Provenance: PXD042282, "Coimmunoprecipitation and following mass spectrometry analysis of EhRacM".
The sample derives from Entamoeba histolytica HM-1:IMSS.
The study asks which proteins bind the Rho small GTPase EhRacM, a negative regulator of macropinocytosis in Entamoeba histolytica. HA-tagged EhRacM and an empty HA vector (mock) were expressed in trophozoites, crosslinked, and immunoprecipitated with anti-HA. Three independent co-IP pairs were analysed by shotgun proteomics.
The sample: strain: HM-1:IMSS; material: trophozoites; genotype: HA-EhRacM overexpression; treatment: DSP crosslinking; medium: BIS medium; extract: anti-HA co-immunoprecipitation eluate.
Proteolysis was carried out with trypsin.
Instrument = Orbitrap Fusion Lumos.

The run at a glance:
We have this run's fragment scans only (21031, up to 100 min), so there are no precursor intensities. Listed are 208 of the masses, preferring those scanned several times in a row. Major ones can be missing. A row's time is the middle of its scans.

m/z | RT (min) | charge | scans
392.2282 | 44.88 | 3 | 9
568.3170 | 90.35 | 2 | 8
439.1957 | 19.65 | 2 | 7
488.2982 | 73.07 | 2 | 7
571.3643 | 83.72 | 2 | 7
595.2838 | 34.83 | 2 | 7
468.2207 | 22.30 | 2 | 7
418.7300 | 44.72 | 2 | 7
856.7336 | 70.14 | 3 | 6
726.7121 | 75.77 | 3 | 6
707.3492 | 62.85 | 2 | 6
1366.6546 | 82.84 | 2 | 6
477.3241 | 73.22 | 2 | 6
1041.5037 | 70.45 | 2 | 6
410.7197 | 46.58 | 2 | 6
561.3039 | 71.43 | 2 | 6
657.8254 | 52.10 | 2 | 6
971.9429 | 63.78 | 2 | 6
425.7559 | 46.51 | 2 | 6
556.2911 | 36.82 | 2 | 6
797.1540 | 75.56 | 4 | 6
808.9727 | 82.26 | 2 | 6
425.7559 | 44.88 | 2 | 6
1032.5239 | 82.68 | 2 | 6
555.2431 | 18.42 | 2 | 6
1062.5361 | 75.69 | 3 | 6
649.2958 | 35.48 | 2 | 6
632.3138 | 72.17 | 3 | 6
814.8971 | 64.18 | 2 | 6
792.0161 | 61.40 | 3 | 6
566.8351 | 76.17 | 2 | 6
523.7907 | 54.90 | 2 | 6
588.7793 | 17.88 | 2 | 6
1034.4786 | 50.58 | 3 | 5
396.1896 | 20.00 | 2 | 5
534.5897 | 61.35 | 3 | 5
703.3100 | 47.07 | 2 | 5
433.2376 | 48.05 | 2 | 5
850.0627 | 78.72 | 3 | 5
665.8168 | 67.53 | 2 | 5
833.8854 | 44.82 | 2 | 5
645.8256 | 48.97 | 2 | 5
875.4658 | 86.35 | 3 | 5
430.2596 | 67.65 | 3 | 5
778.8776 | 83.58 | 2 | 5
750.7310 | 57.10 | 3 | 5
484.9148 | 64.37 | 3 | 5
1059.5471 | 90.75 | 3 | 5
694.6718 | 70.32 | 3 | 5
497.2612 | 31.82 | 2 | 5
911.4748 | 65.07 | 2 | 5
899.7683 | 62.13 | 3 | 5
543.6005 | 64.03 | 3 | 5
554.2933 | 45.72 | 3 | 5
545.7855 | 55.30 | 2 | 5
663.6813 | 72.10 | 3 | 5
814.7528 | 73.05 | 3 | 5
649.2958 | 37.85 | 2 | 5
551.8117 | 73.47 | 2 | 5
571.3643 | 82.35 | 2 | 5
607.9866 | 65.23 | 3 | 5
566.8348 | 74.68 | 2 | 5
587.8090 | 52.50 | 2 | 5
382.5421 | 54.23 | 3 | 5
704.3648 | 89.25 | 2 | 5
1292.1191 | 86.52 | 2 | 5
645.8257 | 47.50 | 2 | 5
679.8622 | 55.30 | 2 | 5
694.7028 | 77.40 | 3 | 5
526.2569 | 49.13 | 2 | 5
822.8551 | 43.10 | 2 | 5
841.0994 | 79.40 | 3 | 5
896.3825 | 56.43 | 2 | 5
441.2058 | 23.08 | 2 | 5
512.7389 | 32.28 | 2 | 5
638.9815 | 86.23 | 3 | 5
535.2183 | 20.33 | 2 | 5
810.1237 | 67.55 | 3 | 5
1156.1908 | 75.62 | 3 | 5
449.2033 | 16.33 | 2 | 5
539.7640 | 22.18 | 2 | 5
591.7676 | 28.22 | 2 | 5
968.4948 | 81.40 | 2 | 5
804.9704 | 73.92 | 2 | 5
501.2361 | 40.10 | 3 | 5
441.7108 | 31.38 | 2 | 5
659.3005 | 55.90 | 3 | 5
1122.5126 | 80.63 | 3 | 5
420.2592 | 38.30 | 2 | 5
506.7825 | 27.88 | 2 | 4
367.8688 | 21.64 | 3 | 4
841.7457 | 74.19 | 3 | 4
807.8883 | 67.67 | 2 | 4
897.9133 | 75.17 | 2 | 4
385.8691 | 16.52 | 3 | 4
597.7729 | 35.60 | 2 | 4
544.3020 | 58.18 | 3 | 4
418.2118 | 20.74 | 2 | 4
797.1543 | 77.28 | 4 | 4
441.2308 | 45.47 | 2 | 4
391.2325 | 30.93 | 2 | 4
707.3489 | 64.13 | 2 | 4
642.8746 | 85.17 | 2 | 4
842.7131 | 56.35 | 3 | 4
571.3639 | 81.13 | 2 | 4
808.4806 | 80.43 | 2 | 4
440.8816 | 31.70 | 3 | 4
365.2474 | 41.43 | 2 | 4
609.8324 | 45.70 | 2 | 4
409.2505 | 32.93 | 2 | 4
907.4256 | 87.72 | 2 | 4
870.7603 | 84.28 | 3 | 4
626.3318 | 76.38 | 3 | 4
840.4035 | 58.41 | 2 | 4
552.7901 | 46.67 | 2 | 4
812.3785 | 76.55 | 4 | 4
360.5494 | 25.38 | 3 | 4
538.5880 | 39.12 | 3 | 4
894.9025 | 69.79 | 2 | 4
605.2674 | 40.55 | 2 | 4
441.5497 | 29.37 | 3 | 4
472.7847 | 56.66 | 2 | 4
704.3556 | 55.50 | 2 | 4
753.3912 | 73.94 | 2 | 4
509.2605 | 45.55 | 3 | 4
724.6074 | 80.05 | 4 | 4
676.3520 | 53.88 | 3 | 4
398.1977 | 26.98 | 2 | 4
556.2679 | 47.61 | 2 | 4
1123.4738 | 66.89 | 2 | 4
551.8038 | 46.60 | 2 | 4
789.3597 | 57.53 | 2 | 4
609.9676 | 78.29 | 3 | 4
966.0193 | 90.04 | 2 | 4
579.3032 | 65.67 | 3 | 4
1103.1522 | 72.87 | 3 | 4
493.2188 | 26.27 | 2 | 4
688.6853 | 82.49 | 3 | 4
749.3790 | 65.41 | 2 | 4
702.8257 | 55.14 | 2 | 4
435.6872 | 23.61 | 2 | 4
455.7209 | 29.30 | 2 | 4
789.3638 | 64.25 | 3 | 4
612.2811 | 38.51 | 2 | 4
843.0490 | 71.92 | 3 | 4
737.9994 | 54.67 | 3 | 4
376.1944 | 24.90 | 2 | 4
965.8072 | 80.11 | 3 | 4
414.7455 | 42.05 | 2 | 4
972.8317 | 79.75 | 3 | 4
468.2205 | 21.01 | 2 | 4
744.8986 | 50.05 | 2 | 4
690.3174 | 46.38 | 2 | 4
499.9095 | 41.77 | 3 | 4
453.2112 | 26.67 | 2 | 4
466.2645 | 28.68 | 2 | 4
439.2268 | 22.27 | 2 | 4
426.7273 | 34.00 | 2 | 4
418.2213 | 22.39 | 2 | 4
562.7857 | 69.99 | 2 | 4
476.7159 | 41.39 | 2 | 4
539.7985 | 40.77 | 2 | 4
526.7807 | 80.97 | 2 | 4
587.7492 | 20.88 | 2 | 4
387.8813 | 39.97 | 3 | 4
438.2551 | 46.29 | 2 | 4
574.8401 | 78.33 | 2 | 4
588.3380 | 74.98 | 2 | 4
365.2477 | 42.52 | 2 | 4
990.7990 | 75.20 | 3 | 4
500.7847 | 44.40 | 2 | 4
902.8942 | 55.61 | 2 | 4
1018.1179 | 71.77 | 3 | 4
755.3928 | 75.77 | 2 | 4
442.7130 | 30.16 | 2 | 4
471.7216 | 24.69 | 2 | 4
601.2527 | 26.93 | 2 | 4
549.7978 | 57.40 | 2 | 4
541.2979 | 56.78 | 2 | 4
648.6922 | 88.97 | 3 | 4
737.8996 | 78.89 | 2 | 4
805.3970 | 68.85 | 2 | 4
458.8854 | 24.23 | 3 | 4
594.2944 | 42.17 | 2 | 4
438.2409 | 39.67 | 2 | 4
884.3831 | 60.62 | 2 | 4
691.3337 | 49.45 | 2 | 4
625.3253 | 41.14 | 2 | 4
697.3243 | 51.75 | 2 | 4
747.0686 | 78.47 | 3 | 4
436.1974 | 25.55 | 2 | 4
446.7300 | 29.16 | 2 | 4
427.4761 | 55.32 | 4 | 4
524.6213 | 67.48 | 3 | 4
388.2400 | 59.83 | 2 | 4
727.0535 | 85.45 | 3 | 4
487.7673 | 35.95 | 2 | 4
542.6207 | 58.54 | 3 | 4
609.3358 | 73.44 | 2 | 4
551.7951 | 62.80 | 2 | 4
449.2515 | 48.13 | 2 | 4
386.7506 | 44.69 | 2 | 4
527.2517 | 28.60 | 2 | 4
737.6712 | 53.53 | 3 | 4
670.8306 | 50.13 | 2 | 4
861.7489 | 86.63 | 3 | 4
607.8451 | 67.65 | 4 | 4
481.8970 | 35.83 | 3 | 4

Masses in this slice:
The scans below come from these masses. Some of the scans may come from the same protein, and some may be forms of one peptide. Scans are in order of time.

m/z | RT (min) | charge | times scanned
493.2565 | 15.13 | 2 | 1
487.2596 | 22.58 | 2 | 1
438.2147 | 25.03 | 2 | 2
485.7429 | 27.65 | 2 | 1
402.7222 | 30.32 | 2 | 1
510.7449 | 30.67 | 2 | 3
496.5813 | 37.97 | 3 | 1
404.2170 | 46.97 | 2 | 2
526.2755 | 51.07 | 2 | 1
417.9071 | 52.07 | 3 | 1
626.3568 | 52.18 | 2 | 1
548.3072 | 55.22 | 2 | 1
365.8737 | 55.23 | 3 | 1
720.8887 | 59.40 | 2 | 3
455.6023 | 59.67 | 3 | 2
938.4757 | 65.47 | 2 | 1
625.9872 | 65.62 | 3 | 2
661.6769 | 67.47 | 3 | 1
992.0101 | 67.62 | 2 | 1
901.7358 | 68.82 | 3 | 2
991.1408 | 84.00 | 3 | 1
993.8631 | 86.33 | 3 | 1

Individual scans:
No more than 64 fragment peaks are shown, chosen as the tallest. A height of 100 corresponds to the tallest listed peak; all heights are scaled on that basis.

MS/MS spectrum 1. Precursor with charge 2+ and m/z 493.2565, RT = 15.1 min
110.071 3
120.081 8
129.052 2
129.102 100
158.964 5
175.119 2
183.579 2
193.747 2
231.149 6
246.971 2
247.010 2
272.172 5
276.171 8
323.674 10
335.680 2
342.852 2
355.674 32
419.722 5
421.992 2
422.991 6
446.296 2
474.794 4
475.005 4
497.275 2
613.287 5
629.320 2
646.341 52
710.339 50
Possible peptides: {"FKPGM(ox)HPR": 0.99}
Protein: fructose-bisphosphate aldolase (EHI_098570, C4LXD7)
Peak annotations: 110.071 = immonium H, 120.081 = immonium F, 175.119 = y1, 272.172 = y2, 276.171 = b2, 323.674 = y6-CH4SO^2+, 355.674 = y6^2+, 419.722 = y7^2+, 613.287 = y5, 646.341 = y6-CH4SO, 710.339 = y6

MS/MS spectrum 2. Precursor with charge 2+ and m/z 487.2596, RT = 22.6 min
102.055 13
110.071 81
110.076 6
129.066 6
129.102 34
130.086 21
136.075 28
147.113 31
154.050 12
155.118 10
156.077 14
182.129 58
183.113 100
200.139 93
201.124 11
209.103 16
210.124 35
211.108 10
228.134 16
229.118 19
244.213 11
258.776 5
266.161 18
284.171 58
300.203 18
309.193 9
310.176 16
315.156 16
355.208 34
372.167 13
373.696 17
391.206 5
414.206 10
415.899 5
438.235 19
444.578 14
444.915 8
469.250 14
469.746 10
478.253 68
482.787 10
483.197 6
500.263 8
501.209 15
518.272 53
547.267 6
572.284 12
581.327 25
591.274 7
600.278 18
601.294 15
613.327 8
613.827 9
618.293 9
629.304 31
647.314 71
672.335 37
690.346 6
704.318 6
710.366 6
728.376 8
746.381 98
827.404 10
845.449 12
Possible peptides: {"QVVEYAHK": 0.99}
Protein: fructose-bisphosphate aldolase (EHI_098570, C4LXD7)
Peak annotations: 102.055 = immonium E, 110.071 = immonium H, 129.102 = y1-H2O, 130.086 = y1-NH3, 136.075 = immonium Y, 147.113 = y1, 200.139 = a2, 201.124 = internal-VE-CO, 209.103 = internal-AH, 210.124 = b2-H2O, 211.108 = b2-NH3, 228.134 = b2, 229.118 = internal-VE, 266.161 = y2-H2O, 284.171 = y2, 309.193 = b3-H2O, 310.176 = b3-NH3, 315.156 = y5-H2O^2+, 355.208 = y3, 372.167 = internal-YAH, 373.696 = y6^2+, 414.206 = b7^2+, 438.235 = b4-H2O, 478.253 = prec-H2O^2+, 500.263 = y4-H2O, 501.209 = internal-EYAH, 518.272 = y4, 601.294 = b5-H2O, 629.304 = y5-H2O, 647.314 = y5, 672.335 = b6-H2O, 690.346 = b6, 728.376 = y6-H2O, 746.381 = y6, 827.404 = b7, 845.449 = y7

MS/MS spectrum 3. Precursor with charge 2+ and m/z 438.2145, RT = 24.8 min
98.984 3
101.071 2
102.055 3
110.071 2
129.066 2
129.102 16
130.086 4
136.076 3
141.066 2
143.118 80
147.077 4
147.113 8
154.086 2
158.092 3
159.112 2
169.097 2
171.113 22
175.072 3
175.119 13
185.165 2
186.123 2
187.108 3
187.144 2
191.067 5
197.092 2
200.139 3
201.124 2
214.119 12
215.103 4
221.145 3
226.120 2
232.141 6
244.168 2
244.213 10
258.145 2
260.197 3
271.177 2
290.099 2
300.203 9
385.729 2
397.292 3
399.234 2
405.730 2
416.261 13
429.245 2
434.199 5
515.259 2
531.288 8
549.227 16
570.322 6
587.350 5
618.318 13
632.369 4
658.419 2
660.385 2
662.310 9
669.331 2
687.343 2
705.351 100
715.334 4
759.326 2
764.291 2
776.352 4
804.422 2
Possible peptides: {"VNIDSDGR": 0.99}
Protein: fructose-bisphosphate aldolase (EHI_098570, C4LXD7)
Peak annotations: 158.092 = y1-NH3, 175.119 = y1, 186.123 = a2, 197.092 = b2-NH3, 214.119 = b2, 232.141 = y2, 434.199 = y4, 549.227 = y5, 662.310 = y6, 759.326 = y7-NH3, 776.352 = y7

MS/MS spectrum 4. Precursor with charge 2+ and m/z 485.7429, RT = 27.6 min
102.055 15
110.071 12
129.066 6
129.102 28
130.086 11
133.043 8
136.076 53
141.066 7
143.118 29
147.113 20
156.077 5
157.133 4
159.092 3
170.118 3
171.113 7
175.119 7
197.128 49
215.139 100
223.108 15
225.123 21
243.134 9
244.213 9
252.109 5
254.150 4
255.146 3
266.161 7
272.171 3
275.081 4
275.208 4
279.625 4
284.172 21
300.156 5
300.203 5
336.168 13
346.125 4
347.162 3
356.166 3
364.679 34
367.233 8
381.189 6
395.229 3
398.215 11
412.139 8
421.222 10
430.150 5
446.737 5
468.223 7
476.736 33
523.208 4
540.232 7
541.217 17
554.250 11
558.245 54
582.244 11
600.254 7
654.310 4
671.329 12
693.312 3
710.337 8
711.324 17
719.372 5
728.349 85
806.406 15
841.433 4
Possible peptides: {"ELGLC(cam)NHK": 0.99}
Protein: fructose-bisphosphate aldolase (EHI_098570, C4LXD7)
Peak annotations: 102.055 = a1, 110.071 = immonium H, 129.102 = y1-H2O, 130.086 = y1-NH3, 133.043 = immonium C(cam), 143.118 = internal-LG-CO, 147.113 = y1, 171.113 = internal-LG, 215.139 = a2, 225.123 = b2-H2O, 243.134 = b2, 252.109 = internal-NH, 266.161 = y2-H2O, 275.081 = internal-C(cam)N, 279.625 = y4^2+, 284.172 = y2, 300.156 = b3, 336.168 = y5^2+, 356.166 = y6-NH3^2+, 364.679 = y6^2+, 381.189 = y3-NH3, 395.229 = b4-H2O, 398.215 = y3, 412.139 = internal-C(cam)NH, 421.222 = y7^2+, 476.736 = prec-H2O^2+, 540.232 = y4-H2O, 541.217 = y4-NH3, 558.245 = y4, 671.329 = y5, 711.324 = y6-NH3, 728.349 = y6, 841.433 = y7

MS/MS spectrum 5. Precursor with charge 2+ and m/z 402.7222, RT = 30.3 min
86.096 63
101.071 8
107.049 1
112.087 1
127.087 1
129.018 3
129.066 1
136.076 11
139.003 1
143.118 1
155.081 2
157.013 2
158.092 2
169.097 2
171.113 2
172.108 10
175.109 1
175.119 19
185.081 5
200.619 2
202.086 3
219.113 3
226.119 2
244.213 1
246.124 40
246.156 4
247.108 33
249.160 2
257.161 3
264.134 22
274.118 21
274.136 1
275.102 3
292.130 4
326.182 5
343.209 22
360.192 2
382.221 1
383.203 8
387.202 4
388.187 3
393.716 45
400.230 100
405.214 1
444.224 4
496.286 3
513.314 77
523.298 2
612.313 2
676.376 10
Possible peptides: {"QYLGPAR": 0.99}
Protein: fructose-bisphosphate aldolase (EHI_098570, C4LXD7)
Peak annotations: 86.096 = immonium L/I, 101.071 = a1, 112.087 = immonium R-NH3, 127.087 = internal-GP-CO, 136.076 = immonium Y, 143.118 = internal-LG-CO, 155.081 = internal-GP, 158.092 = y1-NH3, 169.097 = internal-PA, 171.113 = internal-LG, 175.119 = y1, 200.619 = y4^2+, 226.119 = internal-GPA, 246.156 = y2, 257.161 = y5^2+, 264.134 = a2, 274.118 = b2-H2O, 275.102 = b2-NH3, 292.130 = b2, 326.182 = y3-NH3, 343.209 = y3, 382.221 = y4-H2O, 383.203 = y4-NH3, 387.202 = b3-H2O, 388.187 = b3-NH3, 393.716 = prec-H2O^2+, 400.230 = y4, 405.214 = b3, 444.224 = b4-H2O, 496.286 = y5-NH3, 513.314 = y5, 612.313 = b6-H2O, 676.376 = y6

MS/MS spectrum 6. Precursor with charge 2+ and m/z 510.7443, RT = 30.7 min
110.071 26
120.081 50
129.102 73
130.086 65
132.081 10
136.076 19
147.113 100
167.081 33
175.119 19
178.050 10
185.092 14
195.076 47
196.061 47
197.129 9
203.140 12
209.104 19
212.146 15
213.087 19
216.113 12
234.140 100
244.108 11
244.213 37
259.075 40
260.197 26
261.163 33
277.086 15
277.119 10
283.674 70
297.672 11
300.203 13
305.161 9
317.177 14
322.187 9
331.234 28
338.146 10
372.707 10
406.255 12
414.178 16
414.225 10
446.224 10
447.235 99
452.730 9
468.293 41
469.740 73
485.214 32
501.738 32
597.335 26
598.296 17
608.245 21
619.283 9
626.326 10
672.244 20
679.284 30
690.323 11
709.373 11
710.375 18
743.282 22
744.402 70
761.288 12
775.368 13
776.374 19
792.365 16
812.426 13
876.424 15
Possible peptides: {"EM(ox)FEHAIK": 0.99}
Protein: fructose-bisphosphate aldolase (EHI_098570, C4LXD7)
Peak annotations: 110.071 = immonium H, 120.081 = immonium F, 129.102 = y1-H2O, 130.086 = y1-NH3, 147.113 = y1, 213.087 = b2-CH4SO, 259.075 = b2-H2O, 260.197 = y2, 277.086 = b2, 322.187 = internal-HAI, 331.234 = y3, 338.146 = internal-EHA, 372.707 = y6^2+, 414.178 = internal-FEH, 414.225 = y7-CH4SO^2+, 446.224 = y7^2+, 468.293 = y4, 485.214 = internal-FEHA, 501.738 = prec-H2O^2+, 597.335 = y5, 672.244 = b5-H2O, 743.282 = b6-H2O, 744.402 = y6, 761.288 = b6

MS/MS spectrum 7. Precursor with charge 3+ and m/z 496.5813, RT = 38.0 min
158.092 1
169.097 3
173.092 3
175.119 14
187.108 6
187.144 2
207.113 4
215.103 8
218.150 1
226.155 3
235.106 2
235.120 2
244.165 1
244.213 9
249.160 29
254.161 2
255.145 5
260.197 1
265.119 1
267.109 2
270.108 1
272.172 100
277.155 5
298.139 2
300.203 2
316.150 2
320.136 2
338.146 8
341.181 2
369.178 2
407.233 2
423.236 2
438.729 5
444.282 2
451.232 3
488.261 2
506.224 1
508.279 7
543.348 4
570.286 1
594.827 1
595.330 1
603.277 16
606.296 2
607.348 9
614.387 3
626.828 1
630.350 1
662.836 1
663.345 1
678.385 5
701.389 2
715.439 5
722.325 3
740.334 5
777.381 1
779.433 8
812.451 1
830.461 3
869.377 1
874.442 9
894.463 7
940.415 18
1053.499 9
Possible peptides: {"YLAEHPKDFDPR": 0.99}
Protein: fructose-bisphosphate aldolase (EHI_098570, C4LXD7)
Peak annotations: 158.092 = y1-NH3, 175.119 = y1, 226.155 = internal-PK, 235.120 = internal-HP, 249.160 = a2, 254.161 = y2-H2O, 255.145 = y2-NH3, 267.109 = internal-EH, 272.172 = y2, 277.155 = b2, 320.136 = internal-AEH-H2O, 338.146 = internal-AEH, 341.181 = internal-PKD, 451.232 = internal-LAEH, 506.224 = internal-KDFD, 603.277 = internal-PKDFD, 606.296 = y10^2+, 662.836 = y11^2+, 874.442 = y7

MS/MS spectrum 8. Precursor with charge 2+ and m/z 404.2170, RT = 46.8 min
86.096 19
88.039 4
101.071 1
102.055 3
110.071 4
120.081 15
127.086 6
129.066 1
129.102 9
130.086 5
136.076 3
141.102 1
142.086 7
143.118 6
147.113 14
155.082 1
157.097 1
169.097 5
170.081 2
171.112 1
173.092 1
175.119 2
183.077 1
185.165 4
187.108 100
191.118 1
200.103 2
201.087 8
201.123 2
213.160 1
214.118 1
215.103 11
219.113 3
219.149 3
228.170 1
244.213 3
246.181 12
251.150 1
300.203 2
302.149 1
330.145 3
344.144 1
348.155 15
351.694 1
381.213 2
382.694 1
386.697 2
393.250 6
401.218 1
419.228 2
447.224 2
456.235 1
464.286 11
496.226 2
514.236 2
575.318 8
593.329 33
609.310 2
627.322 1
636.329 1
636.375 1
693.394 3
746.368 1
Possible peptides: {"DVEAFVK": 0.99}
Protein: fructose-bisphosphate aldolase (EHI_098570, C4LXD7)
Peak annotations: 88.039 = a1, 102.055 = immonium E, 120.081 = immonium F, 129.102 = y1-H2O, 130.086 = y1-NH3, 147.113 = y1, 173.092 = internal-EA-CO, 183.077 = internal-EA-H2O, 187.108 = a2, 191.118 = internal-AF-CO, 201.087 = internal-EA, 215.103 = b2, 219.113 = internal-AF, 228.170 = y2-H2O, 246.181 = y2, 330.145 = internal-EAF-H2O, 344.144 = b3, 348.155 = internal-EAF, 393.250 = y3, 447.224 = internal-VEAF, 464.286 = y4, 575.318 = y5-H2O, 593.329 = y5

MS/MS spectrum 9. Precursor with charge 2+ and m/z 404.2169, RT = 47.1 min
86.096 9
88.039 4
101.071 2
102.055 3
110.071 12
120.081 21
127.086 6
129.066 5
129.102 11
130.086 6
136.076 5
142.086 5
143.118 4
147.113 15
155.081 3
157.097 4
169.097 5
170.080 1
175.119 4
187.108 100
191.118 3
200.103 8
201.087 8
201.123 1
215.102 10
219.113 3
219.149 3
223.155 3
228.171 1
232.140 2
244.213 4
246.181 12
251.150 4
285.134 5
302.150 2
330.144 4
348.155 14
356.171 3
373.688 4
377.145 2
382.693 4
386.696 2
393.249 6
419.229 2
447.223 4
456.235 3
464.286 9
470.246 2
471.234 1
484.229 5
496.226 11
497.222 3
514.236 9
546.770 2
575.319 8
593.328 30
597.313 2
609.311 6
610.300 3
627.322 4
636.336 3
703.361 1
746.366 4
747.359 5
Same precursor as scan 8 and at about the same time. The peaks in common include scan 8's b2, y1, y2, y3, y4 and y5.
Possible peptides: {"DVEAFVK": 0.99}
Protein: fructose-bisphosphate aldolase (EHI_098570, C4LXD7)
Peak annotations: 88.039 = a1, 102.055 = immonium E, 120.081 = immonium F, 129.102 = y1-H2O, 130.086 = y1-NH3, 147.113 = y1, 187.108 = a2, 191.118 = internal-AF-CO, 201.087 = internal-EA, 215.102 = b2, 219.113 = internal-AF, 228.171 = y2-H2O, 246.181 = y2, 330.144 = internal-EAF-H2O, 348.155 = internal-EAF, 393.249 = y3, 447.223 = internal-VEAF, 464.286 = y4, 575.319 = y5-H2O, 593.328 = y5

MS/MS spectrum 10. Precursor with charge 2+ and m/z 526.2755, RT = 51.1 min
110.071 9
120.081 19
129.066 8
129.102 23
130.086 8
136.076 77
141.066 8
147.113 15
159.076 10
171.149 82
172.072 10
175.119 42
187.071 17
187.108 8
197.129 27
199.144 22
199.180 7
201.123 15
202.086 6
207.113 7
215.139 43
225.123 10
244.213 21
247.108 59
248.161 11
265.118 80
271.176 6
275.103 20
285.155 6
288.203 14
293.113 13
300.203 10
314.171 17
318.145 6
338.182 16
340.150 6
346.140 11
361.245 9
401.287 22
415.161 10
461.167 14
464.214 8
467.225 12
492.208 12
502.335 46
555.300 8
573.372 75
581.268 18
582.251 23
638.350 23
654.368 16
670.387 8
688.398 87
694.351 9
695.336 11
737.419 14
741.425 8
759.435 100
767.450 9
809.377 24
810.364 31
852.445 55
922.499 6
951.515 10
Possible peptides: {"EYAN(deam)ATLLR": 0.99}
Protein: fructose-bisphosphate aldolase (EHI_098570, C4LXD7)
Peak annotations: 136.076 = immonium Y, 159.076 = internal-AN(deam)-CO, 175.119 = y1, 187.071 = internal-AN(deam), 197.129 = internal-TL-H2O, 215.139 = internal-TL, 265.118 = a2, 271.176 = y2-NH3, 275.103 = b2-H2O, 288.203 = y2, 293.113 = b2, 346.140 = b3-H2O, 401.287 = y3, 461.167 = b4-H2O, 502.335 = y4, 573.372 = y5, 670.387 = y6-H2O, 688.398 = y6, 741.425 = y7-H2O, 759.435 = y7, 922.499 = y8

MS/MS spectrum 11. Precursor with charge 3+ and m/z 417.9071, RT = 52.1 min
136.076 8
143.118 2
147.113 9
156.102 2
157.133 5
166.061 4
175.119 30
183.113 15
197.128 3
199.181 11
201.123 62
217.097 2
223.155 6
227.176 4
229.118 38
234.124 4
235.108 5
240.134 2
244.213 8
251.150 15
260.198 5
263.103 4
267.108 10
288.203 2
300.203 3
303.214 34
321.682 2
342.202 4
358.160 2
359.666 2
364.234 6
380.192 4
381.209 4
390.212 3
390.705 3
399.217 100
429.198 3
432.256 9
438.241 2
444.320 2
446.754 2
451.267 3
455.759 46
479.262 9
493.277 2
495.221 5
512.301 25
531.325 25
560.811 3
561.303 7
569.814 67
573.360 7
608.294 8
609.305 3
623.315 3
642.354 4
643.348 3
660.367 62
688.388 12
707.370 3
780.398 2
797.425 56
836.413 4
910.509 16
Possible peptides: {"LDILHEVEKR": 0.99}
Protein: fructose-bisphosphate aldolase (EHI_098570, C4LXD7)
Peak annotations: 175.119 = y1, 199.181 = internal-IL-CO, 201.123 = a2, 223.155 = internal-LH-CO, 227.176 = internal-IL, 229.118 = b2, 251.150 = internal-LH, 267.108 = internal-HE, 303.214 = y2, 321.682 = y5-H2O^2+, 342.202 = b3, 358.160 = internal-EVE, 364.234 = internal-ILH, 380.192 = internal-LHE, 390.212 = y6-H2O^2+, 390.705 = y6-NH3^2+, 399.217 = y6^2+, 432.256 = y3, 446.754 = y7-H2O^2+, 455.759 = y7^2+, 479.262 = internal-DILH, 493.277 = internal-ILHE, 495.221 = internal-HEVE, 512.301 = y8^2+, 531.325 = y4, 560.811 = y9-H2O^2+, 561.303 = y9-NH3^2+, 569.814 = y9^2+, 642.354 = y5-H2O, 660.367 = y5, 780.398 = y6-NH3, 797.425 = y6, 910.509 = y7

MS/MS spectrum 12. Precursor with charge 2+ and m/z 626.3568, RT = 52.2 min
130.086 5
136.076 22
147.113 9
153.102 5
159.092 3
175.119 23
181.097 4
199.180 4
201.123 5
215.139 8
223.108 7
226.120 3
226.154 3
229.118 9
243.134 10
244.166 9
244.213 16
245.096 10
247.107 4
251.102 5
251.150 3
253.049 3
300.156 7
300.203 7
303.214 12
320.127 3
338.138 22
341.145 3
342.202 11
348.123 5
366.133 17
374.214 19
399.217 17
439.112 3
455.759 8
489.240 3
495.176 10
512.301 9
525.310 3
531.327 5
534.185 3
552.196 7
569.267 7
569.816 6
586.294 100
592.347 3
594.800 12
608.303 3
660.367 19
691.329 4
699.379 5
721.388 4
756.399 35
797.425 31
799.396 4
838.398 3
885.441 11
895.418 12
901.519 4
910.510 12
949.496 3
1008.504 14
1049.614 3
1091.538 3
The same neutral mass as scan 11, at another charge and at about the same time. The peaks in common include that scan's y4, y5, y6, y6^2+, y7, y7^2+, y8^2+ and y9^2+.
Possible peptides: {"LDILHEVEKR": 0.99}
Protein: fructose-bisphosphate aldolase (EHI_098570, C4LXD7)
Peak annotations: 175.119 = y1, 201.123 = a2, 229.118 = b2, 303.214 = y2, 342.202 = b3, 399.217 = y6^2+, 455.759 = y7^2+, 512.301 = y8^2+, 531.327 = y4, 569.816 = y9^2+, 592.347 = b5, 660.367 = y5, 721.388 = b6, 797.425 = y6, 910.510 = y7, 949.496 = b8

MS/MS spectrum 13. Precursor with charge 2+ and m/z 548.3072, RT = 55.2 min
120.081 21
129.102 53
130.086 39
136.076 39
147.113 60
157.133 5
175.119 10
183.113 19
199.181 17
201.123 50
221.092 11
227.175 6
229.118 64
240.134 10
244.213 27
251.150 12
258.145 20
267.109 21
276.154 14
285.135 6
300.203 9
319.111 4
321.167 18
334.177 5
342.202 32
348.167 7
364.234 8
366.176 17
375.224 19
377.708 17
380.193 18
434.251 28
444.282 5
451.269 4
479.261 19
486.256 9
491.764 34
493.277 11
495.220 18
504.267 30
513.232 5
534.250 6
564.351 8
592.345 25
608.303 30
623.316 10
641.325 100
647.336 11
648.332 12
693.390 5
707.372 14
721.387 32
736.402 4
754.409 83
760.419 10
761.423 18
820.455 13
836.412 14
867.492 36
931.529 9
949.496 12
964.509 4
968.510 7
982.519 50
Against scan 12, the neutral mass is about 156.10 Da lighter. The peaks in common include that scan's b2, b3, b5, b6 and b8. Moved by the same mass, divided by the ion's charge: that scan's y2 to 147.113 (y1 here), y4 to 375.224 (y3 here), y5 to 504.267 (y4 here), y6 to 641.325 (y5 here), y6^2+ to 321.167 (y5^2+ here).
Possible peptides: {"LDILHEVEK": 0.99}
Protein: fructose-bisphosphate aldolase (EHI_098570, C4LXD7)
Peak annotations: 129.102 = y1-H2O, 130.086 = y1-NH3, 147.113 = y1, 199.181 = internal-IL-CO, 201.123 = a2, 227.175 = internal-IL, 229.118 = b2, 251.150 = internal-LH, 258.145 = y2-H2O, 267.109 = internal-HE, 276.154 = y2, 321.167 = y5^2+, 342.202 = b3, 348.167 = internal-HEV-H2O, 364.234 = internal-ILH, 366.176 = internal-HEV, 375.224 = y3, 377.708 = y6^2+, 380.193 = internal-LHE, 434.251 = y7^2+, 479.261 = internal-DILH, 486.256 = y4-H2O, 491.764 = y8^2+, 493.277 = internal-ILHE, 495.220 = internal-HEVE, 504.267 = y4, 564.351 = a5, 592.345 = b5, 623.316 = y5-H2O, 641.325 = y5, 693.390 = a6, 721.387 = b6, 736.402 = y6-H2O, 754.409 = y6, 820.455 = b7, 867.492 = y7, 949.496 = b8, 964.509 = y8-H2O, 982.519 = y8

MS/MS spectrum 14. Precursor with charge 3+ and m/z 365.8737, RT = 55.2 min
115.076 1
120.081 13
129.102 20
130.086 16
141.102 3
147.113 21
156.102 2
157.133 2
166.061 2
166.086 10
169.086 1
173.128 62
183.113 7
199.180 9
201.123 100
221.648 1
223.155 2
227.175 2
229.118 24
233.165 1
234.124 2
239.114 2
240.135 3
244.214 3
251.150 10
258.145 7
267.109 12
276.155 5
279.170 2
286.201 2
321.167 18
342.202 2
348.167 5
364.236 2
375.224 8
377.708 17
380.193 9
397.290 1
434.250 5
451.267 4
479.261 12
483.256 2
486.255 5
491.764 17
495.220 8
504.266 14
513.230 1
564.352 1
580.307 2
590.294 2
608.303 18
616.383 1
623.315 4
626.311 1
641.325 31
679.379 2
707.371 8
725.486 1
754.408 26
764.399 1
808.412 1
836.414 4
Same neutral mass as scan 13, at another charge and at about the same time. The peaks in common include that scan's y3, y4, y5, y5^2+, y6, y6^2+, y7^2+ and y8^2+.
Possible peptides: {"LDILHEVEK": 0.99}
Protein: fructose-bisphosphate aldolase (EHI_098570, C4LXD7)
Peak annotations: 129.102 = y1-H2O, 130.086 = y1-NH3, 147.113 = y1, 199.180 = internal-IL-CO, 201.123 = a2, 223.155 = internal-LH-CO, 227.175 = internal-IL, 229.118 = b2, 239.114 = internal-HE-CO, 251.150 = internal-LH, 258.145 = y2-H2O, 267.109 = internal-HE, 276.155 = y2, 321.167 = y5^2+, 342.202 = b3, 364.236 = internal-ILH, 375.224 = y3, 377.708 = y6^2+, 380.193 = internal-LHE, 434.250 = y7^2+, 479.261 = internal-DILH, 483.256 = y8-NH3^2+, 486.255 = y4-H2O, 491.764 = y8^2+, 495.220 = internal-HEVE, 504.266 = y4, 623.315 = y5-H2O, 641.325 = y5, 754.408 = y6

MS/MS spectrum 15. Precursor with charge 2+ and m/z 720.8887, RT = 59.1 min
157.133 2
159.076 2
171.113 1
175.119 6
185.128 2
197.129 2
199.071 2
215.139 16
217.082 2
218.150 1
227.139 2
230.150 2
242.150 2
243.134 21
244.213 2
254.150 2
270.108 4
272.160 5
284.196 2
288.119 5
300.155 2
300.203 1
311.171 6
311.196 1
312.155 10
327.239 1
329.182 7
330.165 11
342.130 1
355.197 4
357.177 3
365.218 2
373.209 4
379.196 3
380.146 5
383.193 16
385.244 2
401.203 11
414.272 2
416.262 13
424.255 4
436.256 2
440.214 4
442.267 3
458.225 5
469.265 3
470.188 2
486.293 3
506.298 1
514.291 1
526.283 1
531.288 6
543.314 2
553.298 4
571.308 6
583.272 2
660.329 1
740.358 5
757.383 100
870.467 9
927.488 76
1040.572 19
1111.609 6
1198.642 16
Possible peptides: {"LESAIGIPEDQIR": 0.99}
Protein: fructose-bisphosphate aldolase (EHI_098570, C4LXD7)
Peak annotations: 157.133 = internal-AI-CO, 159.076 = internal-SA, 171.113 = internal-IG, 175.119 = y1, 185.128 = internal-AI, 199.071 = internal-ES-H2O, 215.139 = a2, 217.082 = internal-ES, 242.150 = internal-QI, 243.134 = b2, 254.150 = internal-SAI-H2O, 270.108 = internal-ESA-H2O, 272.160 = internal-SAI, 284.196 = internal-IGI, 288.119 = internal-ESA, 312.155 = b3-H2O, 329.182 = internal-SAIG, 330.165 = b3, 342.130 = internal-PED, 357.177 = internal-DQI, 373.209 = a4, 379.196 = y6^2+, 383.193 = b4-H2O, 401.203 = b4, 416.262 = y3, 470.188 = internal-PEDQ, 486.293 = a5, 514.291 = b5, 531.288 = y4, 543.314 = a6, 553.298 = b6-H2O, 571.308 = b6, 583.272 = internal-PEDQI, 660.329 = y5, 740.358 = y6-NH3, 757.383 = y6, 870.467 = y7, 927.488 = y8, 1040.572 = y9, 1111.609 = y10, 1198.642 = y11

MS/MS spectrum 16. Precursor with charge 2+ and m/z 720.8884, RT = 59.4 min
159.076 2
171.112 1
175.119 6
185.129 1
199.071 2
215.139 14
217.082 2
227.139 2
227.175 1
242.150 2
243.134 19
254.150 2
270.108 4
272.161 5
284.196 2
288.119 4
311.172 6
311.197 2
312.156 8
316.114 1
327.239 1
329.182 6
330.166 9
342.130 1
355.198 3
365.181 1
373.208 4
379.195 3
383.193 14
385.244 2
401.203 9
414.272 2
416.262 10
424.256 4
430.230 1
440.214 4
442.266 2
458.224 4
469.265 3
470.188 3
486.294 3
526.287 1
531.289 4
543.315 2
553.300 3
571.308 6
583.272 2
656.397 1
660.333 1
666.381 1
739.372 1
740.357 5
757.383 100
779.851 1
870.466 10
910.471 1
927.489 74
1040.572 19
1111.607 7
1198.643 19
The same precursor as scan 15 and at about the same time. Shared peaks include that scan's y5, y6, y6^2+, y7, y8, y9, y10 and y11.
Possible peptides: {"LESAIGIPEDQIR": 0.99}
Protein: fructose-bisphosphate aldolase (EHI_098570, C4LXD7)
Peak annotations: 159.076 = internal-SA, 171.112 = internal-IG, 175.119 = y1, 185.129 = internal-AI, 199.071 = internal-ES-H2O, 215.139 = a2, 217.082 = internal-ES, 242.150 = internal-QI, 243.134 = b2, 254.150 = internal-SAI-H2O, 270.108 = internal-ESA-H2O, 272.161 = internal-SAI, 284.196 = internal-IGI, 288.119 = internal-ESA, 312.156 = b3-H2O, 329.182 = internal-SAIG, 330.166 = b3, 342.130 = internal-PED, 373.208 = a4, 379.195 = y6^2+, 383.193 = b4-H2O, 401.203 = b4, 416.262 = y3, 470.188 = internal-PEDQ, 531.289 = y4, 543.315 = a6, 553.300 = b6-H2O, 571.308 = b6, 583.272 = internal-PEDQI, 660.333 = y5, 666.381 = b7-H2O, 739.372 = y6-H2O, 740.357 = y6-NH3, 757.383 = y6, 870.466 = y7, 927.489 = y8, 1040.572 = y9, 1111.607 = y10, 1198.643 = y11

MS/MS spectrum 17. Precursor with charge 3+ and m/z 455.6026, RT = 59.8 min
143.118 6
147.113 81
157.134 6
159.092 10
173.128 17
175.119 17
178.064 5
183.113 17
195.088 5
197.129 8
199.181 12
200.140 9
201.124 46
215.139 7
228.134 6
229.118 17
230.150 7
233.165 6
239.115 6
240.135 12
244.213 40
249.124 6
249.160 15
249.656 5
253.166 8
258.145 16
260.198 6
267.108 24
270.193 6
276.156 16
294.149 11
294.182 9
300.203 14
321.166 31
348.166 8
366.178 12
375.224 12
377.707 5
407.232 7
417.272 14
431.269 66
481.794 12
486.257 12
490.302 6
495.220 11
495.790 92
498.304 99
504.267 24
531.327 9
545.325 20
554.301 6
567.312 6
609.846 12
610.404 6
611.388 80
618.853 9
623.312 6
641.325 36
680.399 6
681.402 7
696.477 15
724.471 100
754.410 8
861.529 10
Against scan 13, the neutral mass is about 269.19 Da heavier. Shared peaks include scan 13's y1, y2, y3, y4, y5, y5^2+, y6 and y6^2+. Shifted by that mass: scan 13's b2 to 498.304 (b4 here), b3 to 611.388 (b5 here), b5 to 861.529 (b7 here).
Possible peptides: {"IRLDILHEVEK": 0.99}
Protein: fructose-bisphosphate aldolase (EHI_098570, C4LXD7)
Peak annotations: 147.113 = y1, 201.124 = internal-LD-CO, 229.118 = internal-LD, 239.115 = internal-HE-CO, 249.656 = b4^2+, 253.166 = b2-NH3, 258.145 = y2-H2O, 267.108 = internal-HE, 270.193 = b2, 276.156 = y2, 321.166 = y5^2+, 348.166 = internal-HEV-H2O, 366.178 = internal-HEV, 375.224 = y3, 377.707 = y6^2+, 431.269 = b7^2+, 486.257 = y4-H2O, 495.220 = internal-HEVE, 495.790 = b8^2+, 498.304 = b4, 504.267 = y4, 545.325 = b9^2+, 609.846 = b10^2+, 611.388 = b5, 623.312 = y5-H2O, 641.325 = y5, 696.477 = a6, 724.471 = b6, 754.410 = y6, 861.529 = b7

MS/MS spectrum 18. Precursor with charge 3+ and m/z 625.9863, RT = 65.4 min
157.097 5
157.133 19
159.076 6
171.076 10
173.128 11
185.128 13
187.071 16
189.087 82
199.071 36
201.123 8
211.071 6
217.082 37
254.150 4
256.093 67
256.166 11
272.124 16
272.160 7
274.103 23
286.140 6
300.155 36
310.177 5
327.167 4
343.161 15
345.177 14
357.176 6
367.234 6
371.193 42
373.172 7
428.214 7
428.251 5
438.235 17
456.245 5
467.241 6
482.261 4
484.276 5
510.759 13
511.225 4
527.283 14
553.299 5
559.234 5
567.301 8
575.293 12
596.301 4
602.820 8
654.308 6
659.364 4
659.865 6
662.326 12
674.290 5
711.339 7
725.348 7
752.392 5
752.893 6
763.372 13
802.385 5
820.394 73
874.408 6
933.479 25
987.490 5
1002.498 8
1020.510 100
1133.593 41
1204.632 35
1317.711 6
Possible peptides: {"DTGVDALAISIGTSHGAYK": 0.99}
Protein: fructose-bisphosphate aldolase (EHI_098570, C4LXD7)
Peak annotations: 157.097 = internal-GV, 157.133 = internal-AL-CO, 159.076 = internal-TG, 173.128 = internal-IS-CO, 185.128 = internal-AL, 187.071 = internal-DA, 189.087 = a2, 199.071 = b2-H2O, 201.123 = internal-IS, 217.082 = b2, 254.150 = internal-AIS-H2O, 256.093 = b3-H2O, 256.166 = internal-ALA, 272.124 = internal-GVD, 272.160 = internal-AIS, 274.103 = b3, 286.140 = internal-VDA, 300.155 = internal-DAL, 310.177 = y2, 343.161 = internal-GVDA, 345.177 = a4, 371.193 = internal-DALA, 373.172 = b4, 438.235 = y4, 467.241 = y9^2+, 510.759 = y10^2+, 559.234 = b6, 567.301 = y11^2+, 575.293 = y5, 602.820 = y12^2+, 654.308 = b7-H2O, 659.364 = y13^2+, 659.865 = y13^2+ isotope, 662.326 = y6, 725.348 = b8-H2O, 752.392 = y15^2+, 752.893 = y15^2+ isotope, 763.372 = y7, 802.385 = y8-H2O, 820.394 = y8, 933.479 = y9, 1002.498 = y10-H2O, 1020.510 = y10, 1133.593 = y11, 1204.632 = y12, 1317.711 = y13

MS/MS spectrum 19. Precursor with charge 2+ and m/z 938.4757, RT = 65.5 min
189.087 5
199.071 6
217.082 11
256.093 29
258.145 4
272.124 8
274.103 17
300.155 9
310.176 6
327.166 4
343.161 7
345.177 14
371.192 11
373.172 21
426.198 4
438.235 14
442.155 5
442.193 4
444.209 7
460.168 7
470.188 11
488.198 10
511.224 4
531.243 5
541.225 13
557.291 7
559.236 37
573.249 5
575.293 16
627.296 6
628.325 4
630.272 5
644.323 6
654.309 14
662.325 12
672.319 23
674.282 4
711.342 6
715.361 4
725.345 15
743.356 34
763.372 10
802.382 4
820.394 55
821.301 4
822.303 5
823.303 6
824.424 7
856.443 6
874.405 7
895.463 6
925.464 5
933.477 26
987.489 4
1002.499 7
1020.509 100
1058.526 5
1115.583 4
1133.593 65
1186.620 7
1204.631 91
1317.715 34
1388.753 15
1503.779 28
Same neutral mass as scan 18, at another charge and at about the same time. Shared peaks include scan 18's y6, y7, y8, y9, y10, y11, y12 and y13.
Possible peptides: {"DTGVDALAISIGTSHGAYK": 0.99}
Protein: fructose-bisphosphate aldolase (EHI_098570, C4LXD7)
Peak annotations: 189.087 = a2, 199.071 = b2-H2O, 217.082 = b2, 256.093 = b3-H2O, 258.145 = internal-TGV, 272.124 = internal-GVD, 274.103 = b3, 300.155 = internal-DAL, 310.176 = y2, 343.161 = internal-GVDA, 345.177 = a4, 371.192 = internal-DALA, 373.172 = b4, 438.235 = y4, 470.188 = b5-H2O, 488.198 = b5, 531.243 = a6, 541.225 = b6-H2O, 559.236 = b6, 575.293 = y5, 644.323 = a7, 654.309 = b7-H2O, 662.325 = y6, 672.319 = b7, 715.361 = a8, 725.345 = b8-H2O, 743.356 = b8, 763.372 = y7, 802.382 = y8-H2O, 820.394 = y8, 856.443 = b9, 925.464 = b10-H2O, 933.477 = y9, 1002.499 = y10-H2O, 1020.509 = y10, 1115.583 = y11-H2O, 1133.593 = y11, 1186.620 = y12-H2O, 1204.631 = y12, 1317.715 = y13, 1388.753 = y14, 1503.779 = y15

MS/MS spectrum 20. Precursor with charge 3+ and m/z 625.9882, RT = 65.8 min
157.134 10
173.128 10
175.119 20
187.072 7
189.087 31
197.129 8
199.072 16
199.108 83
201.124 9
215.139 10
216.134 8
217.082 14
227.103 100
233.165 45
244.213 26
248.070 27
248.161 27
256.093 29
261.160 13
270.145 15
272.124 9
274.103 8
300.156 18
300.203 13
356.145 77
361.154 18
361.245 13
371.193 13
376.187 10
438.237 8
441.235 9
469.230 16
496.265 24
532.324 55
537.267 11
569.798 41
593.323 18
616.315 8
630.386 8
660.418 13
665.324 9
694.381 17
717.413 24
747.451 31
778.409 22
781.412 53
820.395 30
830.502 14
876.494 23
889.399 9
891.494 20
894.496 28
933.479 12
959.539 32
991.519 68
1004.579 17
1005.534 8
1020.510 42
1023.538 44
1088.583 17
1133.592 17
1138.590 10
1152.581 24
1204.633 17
The same precursor as scan 18 and at about the same time. Recurring here: that scan's b2, b3, y4, y8, y9, y10, y11 and y12.
Possible peptides: {"DTGVDALAISIGTSHGAYK": 0.90}
Protein: fructose-bisphosphate aldolase (EHI_098570, C4LXD7)
Peak annotations: 189.087 = a2, 199.072 = b2-H2O, 217.082 = b2, 256.093 = b3-H2O, 274.103 = b3, 438.237 = y4, 820.395 = y8, 933.479 = y9, 1020.510 = y10, 1133.592 = y11, 1204.633 = y12
Likely also present: SC(cam)LLLQFQDK, 2+, precursor 626.32. Ions: 248.070 = b2, 361.154 = b3, 537.267 = y4, 665.324 = y5, 778.409 = y6, 891.494 = y7, 1004.579 = y8

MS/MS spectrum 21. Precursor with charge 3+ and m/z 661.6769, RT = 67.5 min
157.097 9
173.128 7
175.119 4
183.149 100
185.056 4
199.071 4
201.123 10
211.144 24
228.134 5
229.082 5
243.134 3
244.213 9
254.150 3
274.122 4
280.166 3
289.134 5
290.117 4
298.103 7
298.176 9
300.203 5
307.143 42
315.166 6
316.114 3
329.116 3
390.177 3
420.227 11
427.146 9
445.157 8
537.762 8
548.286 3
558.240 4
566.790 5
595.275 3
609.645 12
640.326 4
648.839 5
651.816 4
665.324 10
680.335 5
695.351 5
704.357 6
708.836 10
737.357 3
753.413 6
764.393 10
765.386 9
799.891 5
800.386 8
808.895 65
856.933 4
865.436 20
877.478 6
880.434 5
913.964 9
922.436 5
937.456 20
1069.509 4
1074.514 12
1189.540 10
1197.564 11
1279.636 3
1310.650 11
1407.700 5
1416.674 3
Possible peptides: {"GVPISLNLDHGANFQIC(cam)K": 0.99}
Protein: fructose-bisphosphate aldolase (EHI_098570, C4LXD7)
Peak annotations: 157.097 = b2, 173.128 = internal-IS-CO, 183.149 = internal-PI-CO, 201.123 = internal-IS, 211.144 = internal-PI, 228.134 = internal-LN, 254.150 = b3, 274.122 = internal-IC(cam), 280.166 = internal-PIS-H2O, 289.134 = y2-H2O, 290.117 = y2-NH3, 298.176 = internal-PIS, 307.143 = y2, 315.166 = internal-SLN, 390.177 = internal-NFQ, 420.227 = y3, 537.762 = y9^2+, 548.286 = y4, 595.275 = y10^2+, 609.645 = y16^3+, 651.816 = y11^2+, 695.351 = y5, 708.836 = y12^2+, 765.386 = y13^2+, 799.891 = y14-H2O^2+, 800.386 = y14-NH3^2+, 808.895 = y14^2+, 865.436 = y15^2+, 880.434 = y7, 913.964 = y16^2+, 937.456 = y8, 1074.514 = y9, 1189.540 = y10, 1416.674 = y12

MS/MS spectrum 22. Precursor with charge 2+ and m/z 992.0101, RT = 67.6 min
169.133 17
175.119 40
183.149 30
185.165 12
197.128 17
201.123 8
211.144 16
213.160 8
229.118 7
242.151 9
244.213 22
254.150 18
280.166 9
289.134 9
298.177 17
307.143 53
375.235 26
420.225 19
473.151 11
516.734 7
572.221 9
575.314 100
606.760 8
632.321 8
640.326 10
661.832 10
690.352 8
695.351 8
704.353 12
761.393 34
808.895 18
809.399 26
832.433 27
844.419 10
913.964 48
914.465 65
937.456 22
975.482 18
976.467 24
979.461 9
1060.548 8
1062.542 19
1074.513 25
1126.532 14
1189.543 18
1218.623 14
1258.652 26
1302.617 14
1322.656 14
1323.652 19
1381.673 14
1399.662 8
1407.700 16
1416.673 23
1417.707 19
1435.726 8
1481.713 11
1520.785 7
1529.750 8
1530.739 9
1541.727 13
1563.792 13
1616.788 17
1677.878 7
Same neutral mass as scan 21, at another charge and at about the same time. The peaks in common include that scan's y3, y5, y8, y9, y10, y12, y14^2+ and y16^2+.
Possible peptides: {"GVPISLNLDHGANFQIC(cam)K": 0.99}
Protein: fructose-bisphosphate aldolase (EHI_098570, C4LXD7)
Peak annotations: 254.150 = b3, 280.166 = internal-PIS-H2O, 289.134 = y2-H2O, 298.177 = internal-PIS, 307.143 = y2, 420.225 = y3, 695.351 = y5, 808.895 = y14^2+, 809.399 = y6, 913.964 = y16^2+, 914.465 = y16^2+ isotope, 937.456 = y8, 1074.513 = y9, 1189.543 = y10, 1302.617 = y11, 1416.673 = y12, 1417.707 = b14-H2O, 1435.726 = b14, 1529.750 = y13, 1563.792 = b15, 1616.788 = y14

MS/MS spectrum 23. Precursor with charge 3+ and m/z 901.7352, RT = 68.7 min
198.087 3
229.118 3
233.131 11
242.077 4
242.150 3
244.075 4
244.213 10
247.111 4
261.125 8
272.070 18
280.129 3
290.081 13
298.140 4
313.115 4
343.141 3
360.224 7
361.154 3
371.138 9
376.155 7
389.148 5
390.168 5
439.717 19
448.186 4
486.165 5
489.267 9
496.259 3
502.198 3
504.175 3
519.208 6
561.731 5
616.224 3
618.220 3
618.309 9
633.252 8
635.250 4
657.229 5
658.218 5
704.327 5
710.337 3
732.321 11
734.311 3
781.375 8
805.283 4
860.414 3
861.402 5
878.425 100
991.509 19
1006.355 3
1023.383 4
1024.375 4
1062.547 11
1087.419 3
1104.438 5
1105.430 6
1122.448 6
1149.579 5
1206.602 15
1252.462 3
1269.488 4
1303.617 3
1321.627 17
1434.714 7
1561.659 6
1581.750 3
Possible peptides: {"EC(cam)VDNGFSNVM(ox)IDGSALPYEENVK": 0.99}
Protein: fructose-bisphosphate aldolase (EHI_098570, C4LXD7)
Peak annotations: 229.118 = internal-ID, 233.131 = internal-M(ox)I-CO, 247.111 = internal-VM(ox), 261.125 = internal-M(ox)I, 272.070 = b2-H2O, 290.081 = b2, 360.224 = y3, 361.154 = a3, 371.138 = b3-H2O, 376.155 = internal-M(ox)ID, 389.148 = b3, 390.168 = internal-PYE, 439.717 = y7^2+, 448.186 = internal-SNVM(ox), 486.165 = b4-H2O, 489.267 = y4, 496.259 = y8^2+, 504.175 = b4, 519.208 = internal-PYEE, 618.220 = b5, 618.309 = y5, 633.252 = internal-PYEEN, 657.229 = b6-H2O, 658.218 = b6-NH3, 732.321 = internal-PYEENV, 781.375 = y6, 805.283 = b7-NH3, 860.414 = y7-H2O, 861.402 = y7-NH3, 878.425 = y7, 991.509 = y8, 1006.355 = b9-NH3, 1023.383 = b9, 1062.547 = y9, 1104.438 = b10-H2O, 1105.430 = b10-NH3, 1122.448 = b10, 1149.579 = y10, 1206.602 = y11, 1252.462 = b11-NH3, 1269.488 = b11, 1303.617 = y12-H2O, 1321.627 = y12, 1434.714 = y13, 1581.750 = y14

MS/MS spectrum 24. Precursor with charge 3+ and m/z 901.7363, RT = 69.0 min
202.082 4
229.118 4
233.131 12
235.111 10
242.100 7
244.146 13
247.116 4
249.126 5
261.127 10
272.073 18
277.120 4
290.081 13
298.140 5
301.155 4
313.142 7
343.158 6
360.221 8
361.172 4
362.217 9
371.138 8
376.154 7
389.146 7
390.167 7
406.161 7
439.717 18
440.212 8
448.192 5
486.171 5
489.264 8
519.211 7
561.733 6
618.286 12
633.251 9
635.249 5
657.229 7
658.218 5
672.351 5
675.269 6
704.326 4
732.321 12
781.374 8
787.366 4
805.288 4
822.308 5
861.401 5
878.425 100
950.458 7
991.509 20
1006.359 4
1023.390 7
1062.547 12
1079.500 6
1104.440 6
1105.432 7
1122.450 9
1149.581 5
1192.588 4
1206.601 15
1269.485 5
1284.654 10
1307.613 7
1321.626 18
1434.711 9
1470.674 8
The same precursor as scan 23 and at about the same time. Shared peaks include scan 23's y7, y7^2+, y8, y9, y10, y11, y12 and y13.
Possible peptides: {"EC(cam)VDNGFSNVM(ox)IDGSALPYEENVK": 0.99}
Protein: fructose-bisphosphate aldolase (EHI_098570, C4LXD7)
Peak annotations: 202.082 = internal-SN, 229.118 = internal-ID, 233.131 = internal-M(ox)I-CO, 261.127 = internal-M(ox)I, 272.073 = b2-H2O, 290.081 = b2, 360.221 = y3, 371.138 = b3-H2O, 376.154 = internal-M(ox)ID, 389.146 = b3, 390.167 = internal-PYE, 439.717 = y7^2+, 489.264 = y4, 519.211 = internal-PYEE, 633.251 = internal-PYEEN, 657.229 = b6-H2O, 658.218 = b6-NH3, 732.321 = internal-PYEENV, 781.374 = y6, 805.288 = b7-NH3, 822.308 = b7, 861.401 = y7-NH3, 878.425 = y7, 991.509 = y8, 1006.359 = b9-NH3, 1023.390 = b9, 1062.547 = y9, 1104.440 = b10-H2O, 1105.432 = b10-NH3, 1122.450 = b10, 1149.581 = y10, 1206.601 = y11, 1269.485 = b11, 1321.626 = y12, 1434.711 = y13
Likely also present: YAVYDLEYDTPEGLR, 2+, precursor 902.42. Ions: 950.458 = y8, 1079.500 = y9, 1192.588 = y10, 1307.613 = y11, 1470.674 = y12

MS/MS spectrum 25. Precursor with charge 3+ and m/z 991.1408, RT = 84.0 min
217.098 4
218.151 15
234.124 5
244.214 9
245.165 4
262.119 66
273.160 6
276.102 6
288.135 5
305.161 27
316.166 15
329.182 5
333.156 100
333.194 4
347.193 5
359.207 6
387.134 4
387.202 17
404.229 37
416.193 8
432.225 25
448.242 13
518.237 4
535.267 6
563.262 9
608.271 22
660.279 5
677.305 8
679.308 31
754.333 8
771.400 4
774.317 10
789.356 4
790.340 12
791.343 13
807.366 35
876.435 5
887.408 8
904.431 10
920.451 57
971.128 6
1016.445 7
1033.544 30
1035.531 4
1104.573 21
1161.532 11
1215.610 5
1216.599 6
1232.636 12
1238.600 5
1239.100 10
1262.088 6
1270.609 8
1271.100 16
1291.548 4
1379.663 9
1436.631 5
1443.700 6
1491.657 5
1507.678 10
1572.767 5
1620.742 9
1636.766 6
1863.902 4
Possible peptides: {"GGFAVPGFNFNNLEQM(ox)QAIIQAC(cam)TEAK": 0.99}
Protein: fructose-bisphosphate aldolase (EHI_098570, C4LXD7)
Peak annotations: 218.151 = y2, 234.124 = a3, 262.119 = b3, 276.102 = internal-QM(ox), 305.161 = a4, 329.182 = y3-H2O, 333.156 = b4, 347.193 = y3, 404.229 = a5, 416.193 = internal-PGFN, 432.225 = b5, 448.242 = y4, 563.262 = internal-PGFNF, 608.271 = y5, 677.305 = internal-PGFNFN, 679.308 = y6, 789.356 = y7-H2O, 790.340 = y7-NH3, 807.366 = y7, 920.451 = y8, 1033.544 = y9, 1104.573 = y10, 1215.610 = y11-NH3, 1232.636 = y11, 1238.600 = y22-CH4SO^2+, 1239.100 = y22-CH4SO^2+ isotope, 1262.088 = y22-NH3^2+, 1270.609 = y22^2+, 1271.100 = y22^2+ isotope, 1379.663 = y12, 1572.767 = y14-CH4SO, 1636.766 = y14, 1863.902 = y16

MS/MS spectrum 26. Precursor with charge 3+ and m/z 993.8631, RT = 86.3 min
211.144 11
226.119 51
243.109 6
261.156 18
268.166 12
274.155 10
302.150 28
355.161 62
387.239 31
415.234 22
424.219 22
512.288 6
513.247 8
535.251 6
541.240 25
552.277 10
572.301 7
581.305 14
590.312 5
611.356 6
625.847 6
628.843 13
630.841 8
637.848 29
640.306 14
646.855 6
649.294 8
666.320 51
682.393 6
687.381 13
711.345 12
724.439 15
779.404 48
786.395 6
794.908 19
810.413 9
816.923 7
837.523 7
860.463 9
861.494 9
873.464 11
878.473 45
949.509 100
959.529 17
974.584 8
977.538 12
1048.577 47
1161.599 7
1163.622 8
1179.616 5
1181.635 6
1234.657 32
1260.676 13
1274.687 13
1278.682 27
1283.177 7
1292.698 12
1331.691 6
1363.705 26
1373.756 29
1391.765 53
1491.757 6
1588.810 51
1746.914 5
Possible peptides: {"IPGFPIVLHGSSSVPQEWVAVINQYGGK": 0.99}
Protein: fructose-bisphosphate aldolase (EHI_098570, C4LXD7)
Peak annotations: 211.144 = b2, 226.119 = internal-PQ, 243.109 = internal-NQ, 261.156 = y3, 268.166 = b3, 302.150 = internal-PGF, 355.161 = internal-PQE, 387.239 = a4, 415.234 = b4, 424.219 = y4, 512.288 = b5, 535.251 = y5-NH3, 541.240 = internal-PQEW, 552.277 = y5, 611.356 = internal-PGFPIV, 637.848 = b13-H2O^2+, 640.306 = internal-PQEWV, 646.855 = b13^2+, 649.294 = y6-NH3, 666.320 = y6, 687.381 = b14-H2O^2+, 711.345 = internal-PQEWVA, 724.439 = b7, 779.404 = y7, 786.395 = y14-NH3^2+, 794.908 = y14^2+, 837.523 = b8, 873.464 = b17^2+, 878.473 = y8, 949.509 = y9, 974.584 = b9, 1048.577 = y10, 1234.657 = y11, 1274.687 = b13-H2O, 1278.682 = b24^2+, 1283.177 = y24^2+, 1292.698 = b13, 1363.705 = y12, 1373.756 = b14-H2O, 1391.765 = b14, 1491.757 = y13, 1588.810 = y14

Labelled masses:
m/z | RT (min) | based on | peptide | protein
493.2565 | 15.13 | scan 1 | FKPGM(ox)HPR | fructose-bisphosphate aldolase (C4LXD7)
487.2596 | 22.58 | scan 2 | QVVEYAHK | fructose-bisphosphate aldolase (C4LXD7)
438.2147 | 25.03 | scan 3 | VNIDSDGR | fructose-bisphosphate aldolase (C4LXD7)
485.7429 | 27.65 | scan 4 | ELGLC(cam)NHK | fructose-bisphosphate aldolase (C4LXD7)
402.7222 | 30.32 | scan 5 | QYLGPAR | fructose-bisphosphate aldolase (C4LXD7)
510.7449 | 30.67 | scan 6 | EM(ox)FEHAIK | fructose-bisphosphate aldolase (C4LXD7)
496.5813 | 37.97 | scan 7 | YLAEHPKDFDPR | fructose-bisphosphate aldolase (C4LXD7)
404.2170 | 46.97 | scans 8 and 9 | DVEAFVK | fructose-bisphosphate aldolase (C4LXD7)
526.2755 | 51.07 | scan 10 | EYAN(deam)ATLLR | fructose-bisphosphate aldolase (C4LXD7)
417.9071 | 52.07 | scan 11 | LDILHEVEKR | fructose-bisphosphate aldolase (C4LXD7)
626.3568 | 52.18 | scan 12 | LDILHEVEKR | fructose-bisphosphate aldolase (C4LXD7)
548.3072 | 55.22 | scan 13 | LDILHEVEK | fructose-bisphosphate aldolase (C4LXD7)
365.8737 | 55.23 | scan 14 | LDILHEVEK | fructose-bisphosphate aldolase (C4LXD7)
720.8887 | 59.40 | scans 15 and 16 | LESAIGIPEDQIR | fructose-bisphosphate aldolase (C4LXD7)
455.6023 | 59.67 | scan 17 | IRLDILHEVEK | fructose-bisphosphate aldolase (C4LXD7)
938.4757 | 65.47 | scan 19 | DTGVDALAISIGTSHGAYK | fructose-bisphosphate aldolase (C4LXD7)
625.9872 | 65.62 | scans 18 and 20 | DTGVDALAISIGTSHGAYK | fructose-bisphosphate aldolase (C4LXD7)
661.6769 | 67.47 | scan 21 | GVPISLNLDHGANFQIC(cam)K | fructose-bisphosphate aldolase (C4LXD7)
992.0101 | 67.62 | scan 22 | GVPISLNLDHGANFQIC(cam)K | fructose-bisphosphate aldolase (C4LXD7)
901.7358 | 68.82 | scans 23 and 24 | EC(cam)VDNGFSNVM(ox)IDGSALPYEENVK | fructose-bisphosphate aldolase (C4LXD7)
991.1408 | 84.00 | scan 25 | GGFAVPGFNFNNLEQM(ox)QAIIQAC(cam)TEAK | fructose-bisphosphate aldolase (C4LXD7)
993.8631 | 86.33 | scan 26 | IPGFPIVLHGSSSVPQEWVAVINQYGGK | fructose-bisphosphate aldolase (C4LXD7)

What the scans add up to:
- Scans 1, 2, 3, 4, 5, 6, 7, 8, 9, 10, 11, 12, 13, 14, 15, 16, 17, 18, 19, 20, 21, 22, 23, 24, 25 and 26: 18 peptides of fructose-bisphosphate aldolase (EHI_098570, C4LXD7). These scans cover residues 10-52, 65-73, 92-133, 137-144, 175-261, 271-278 and 288-306 of its 330 residues.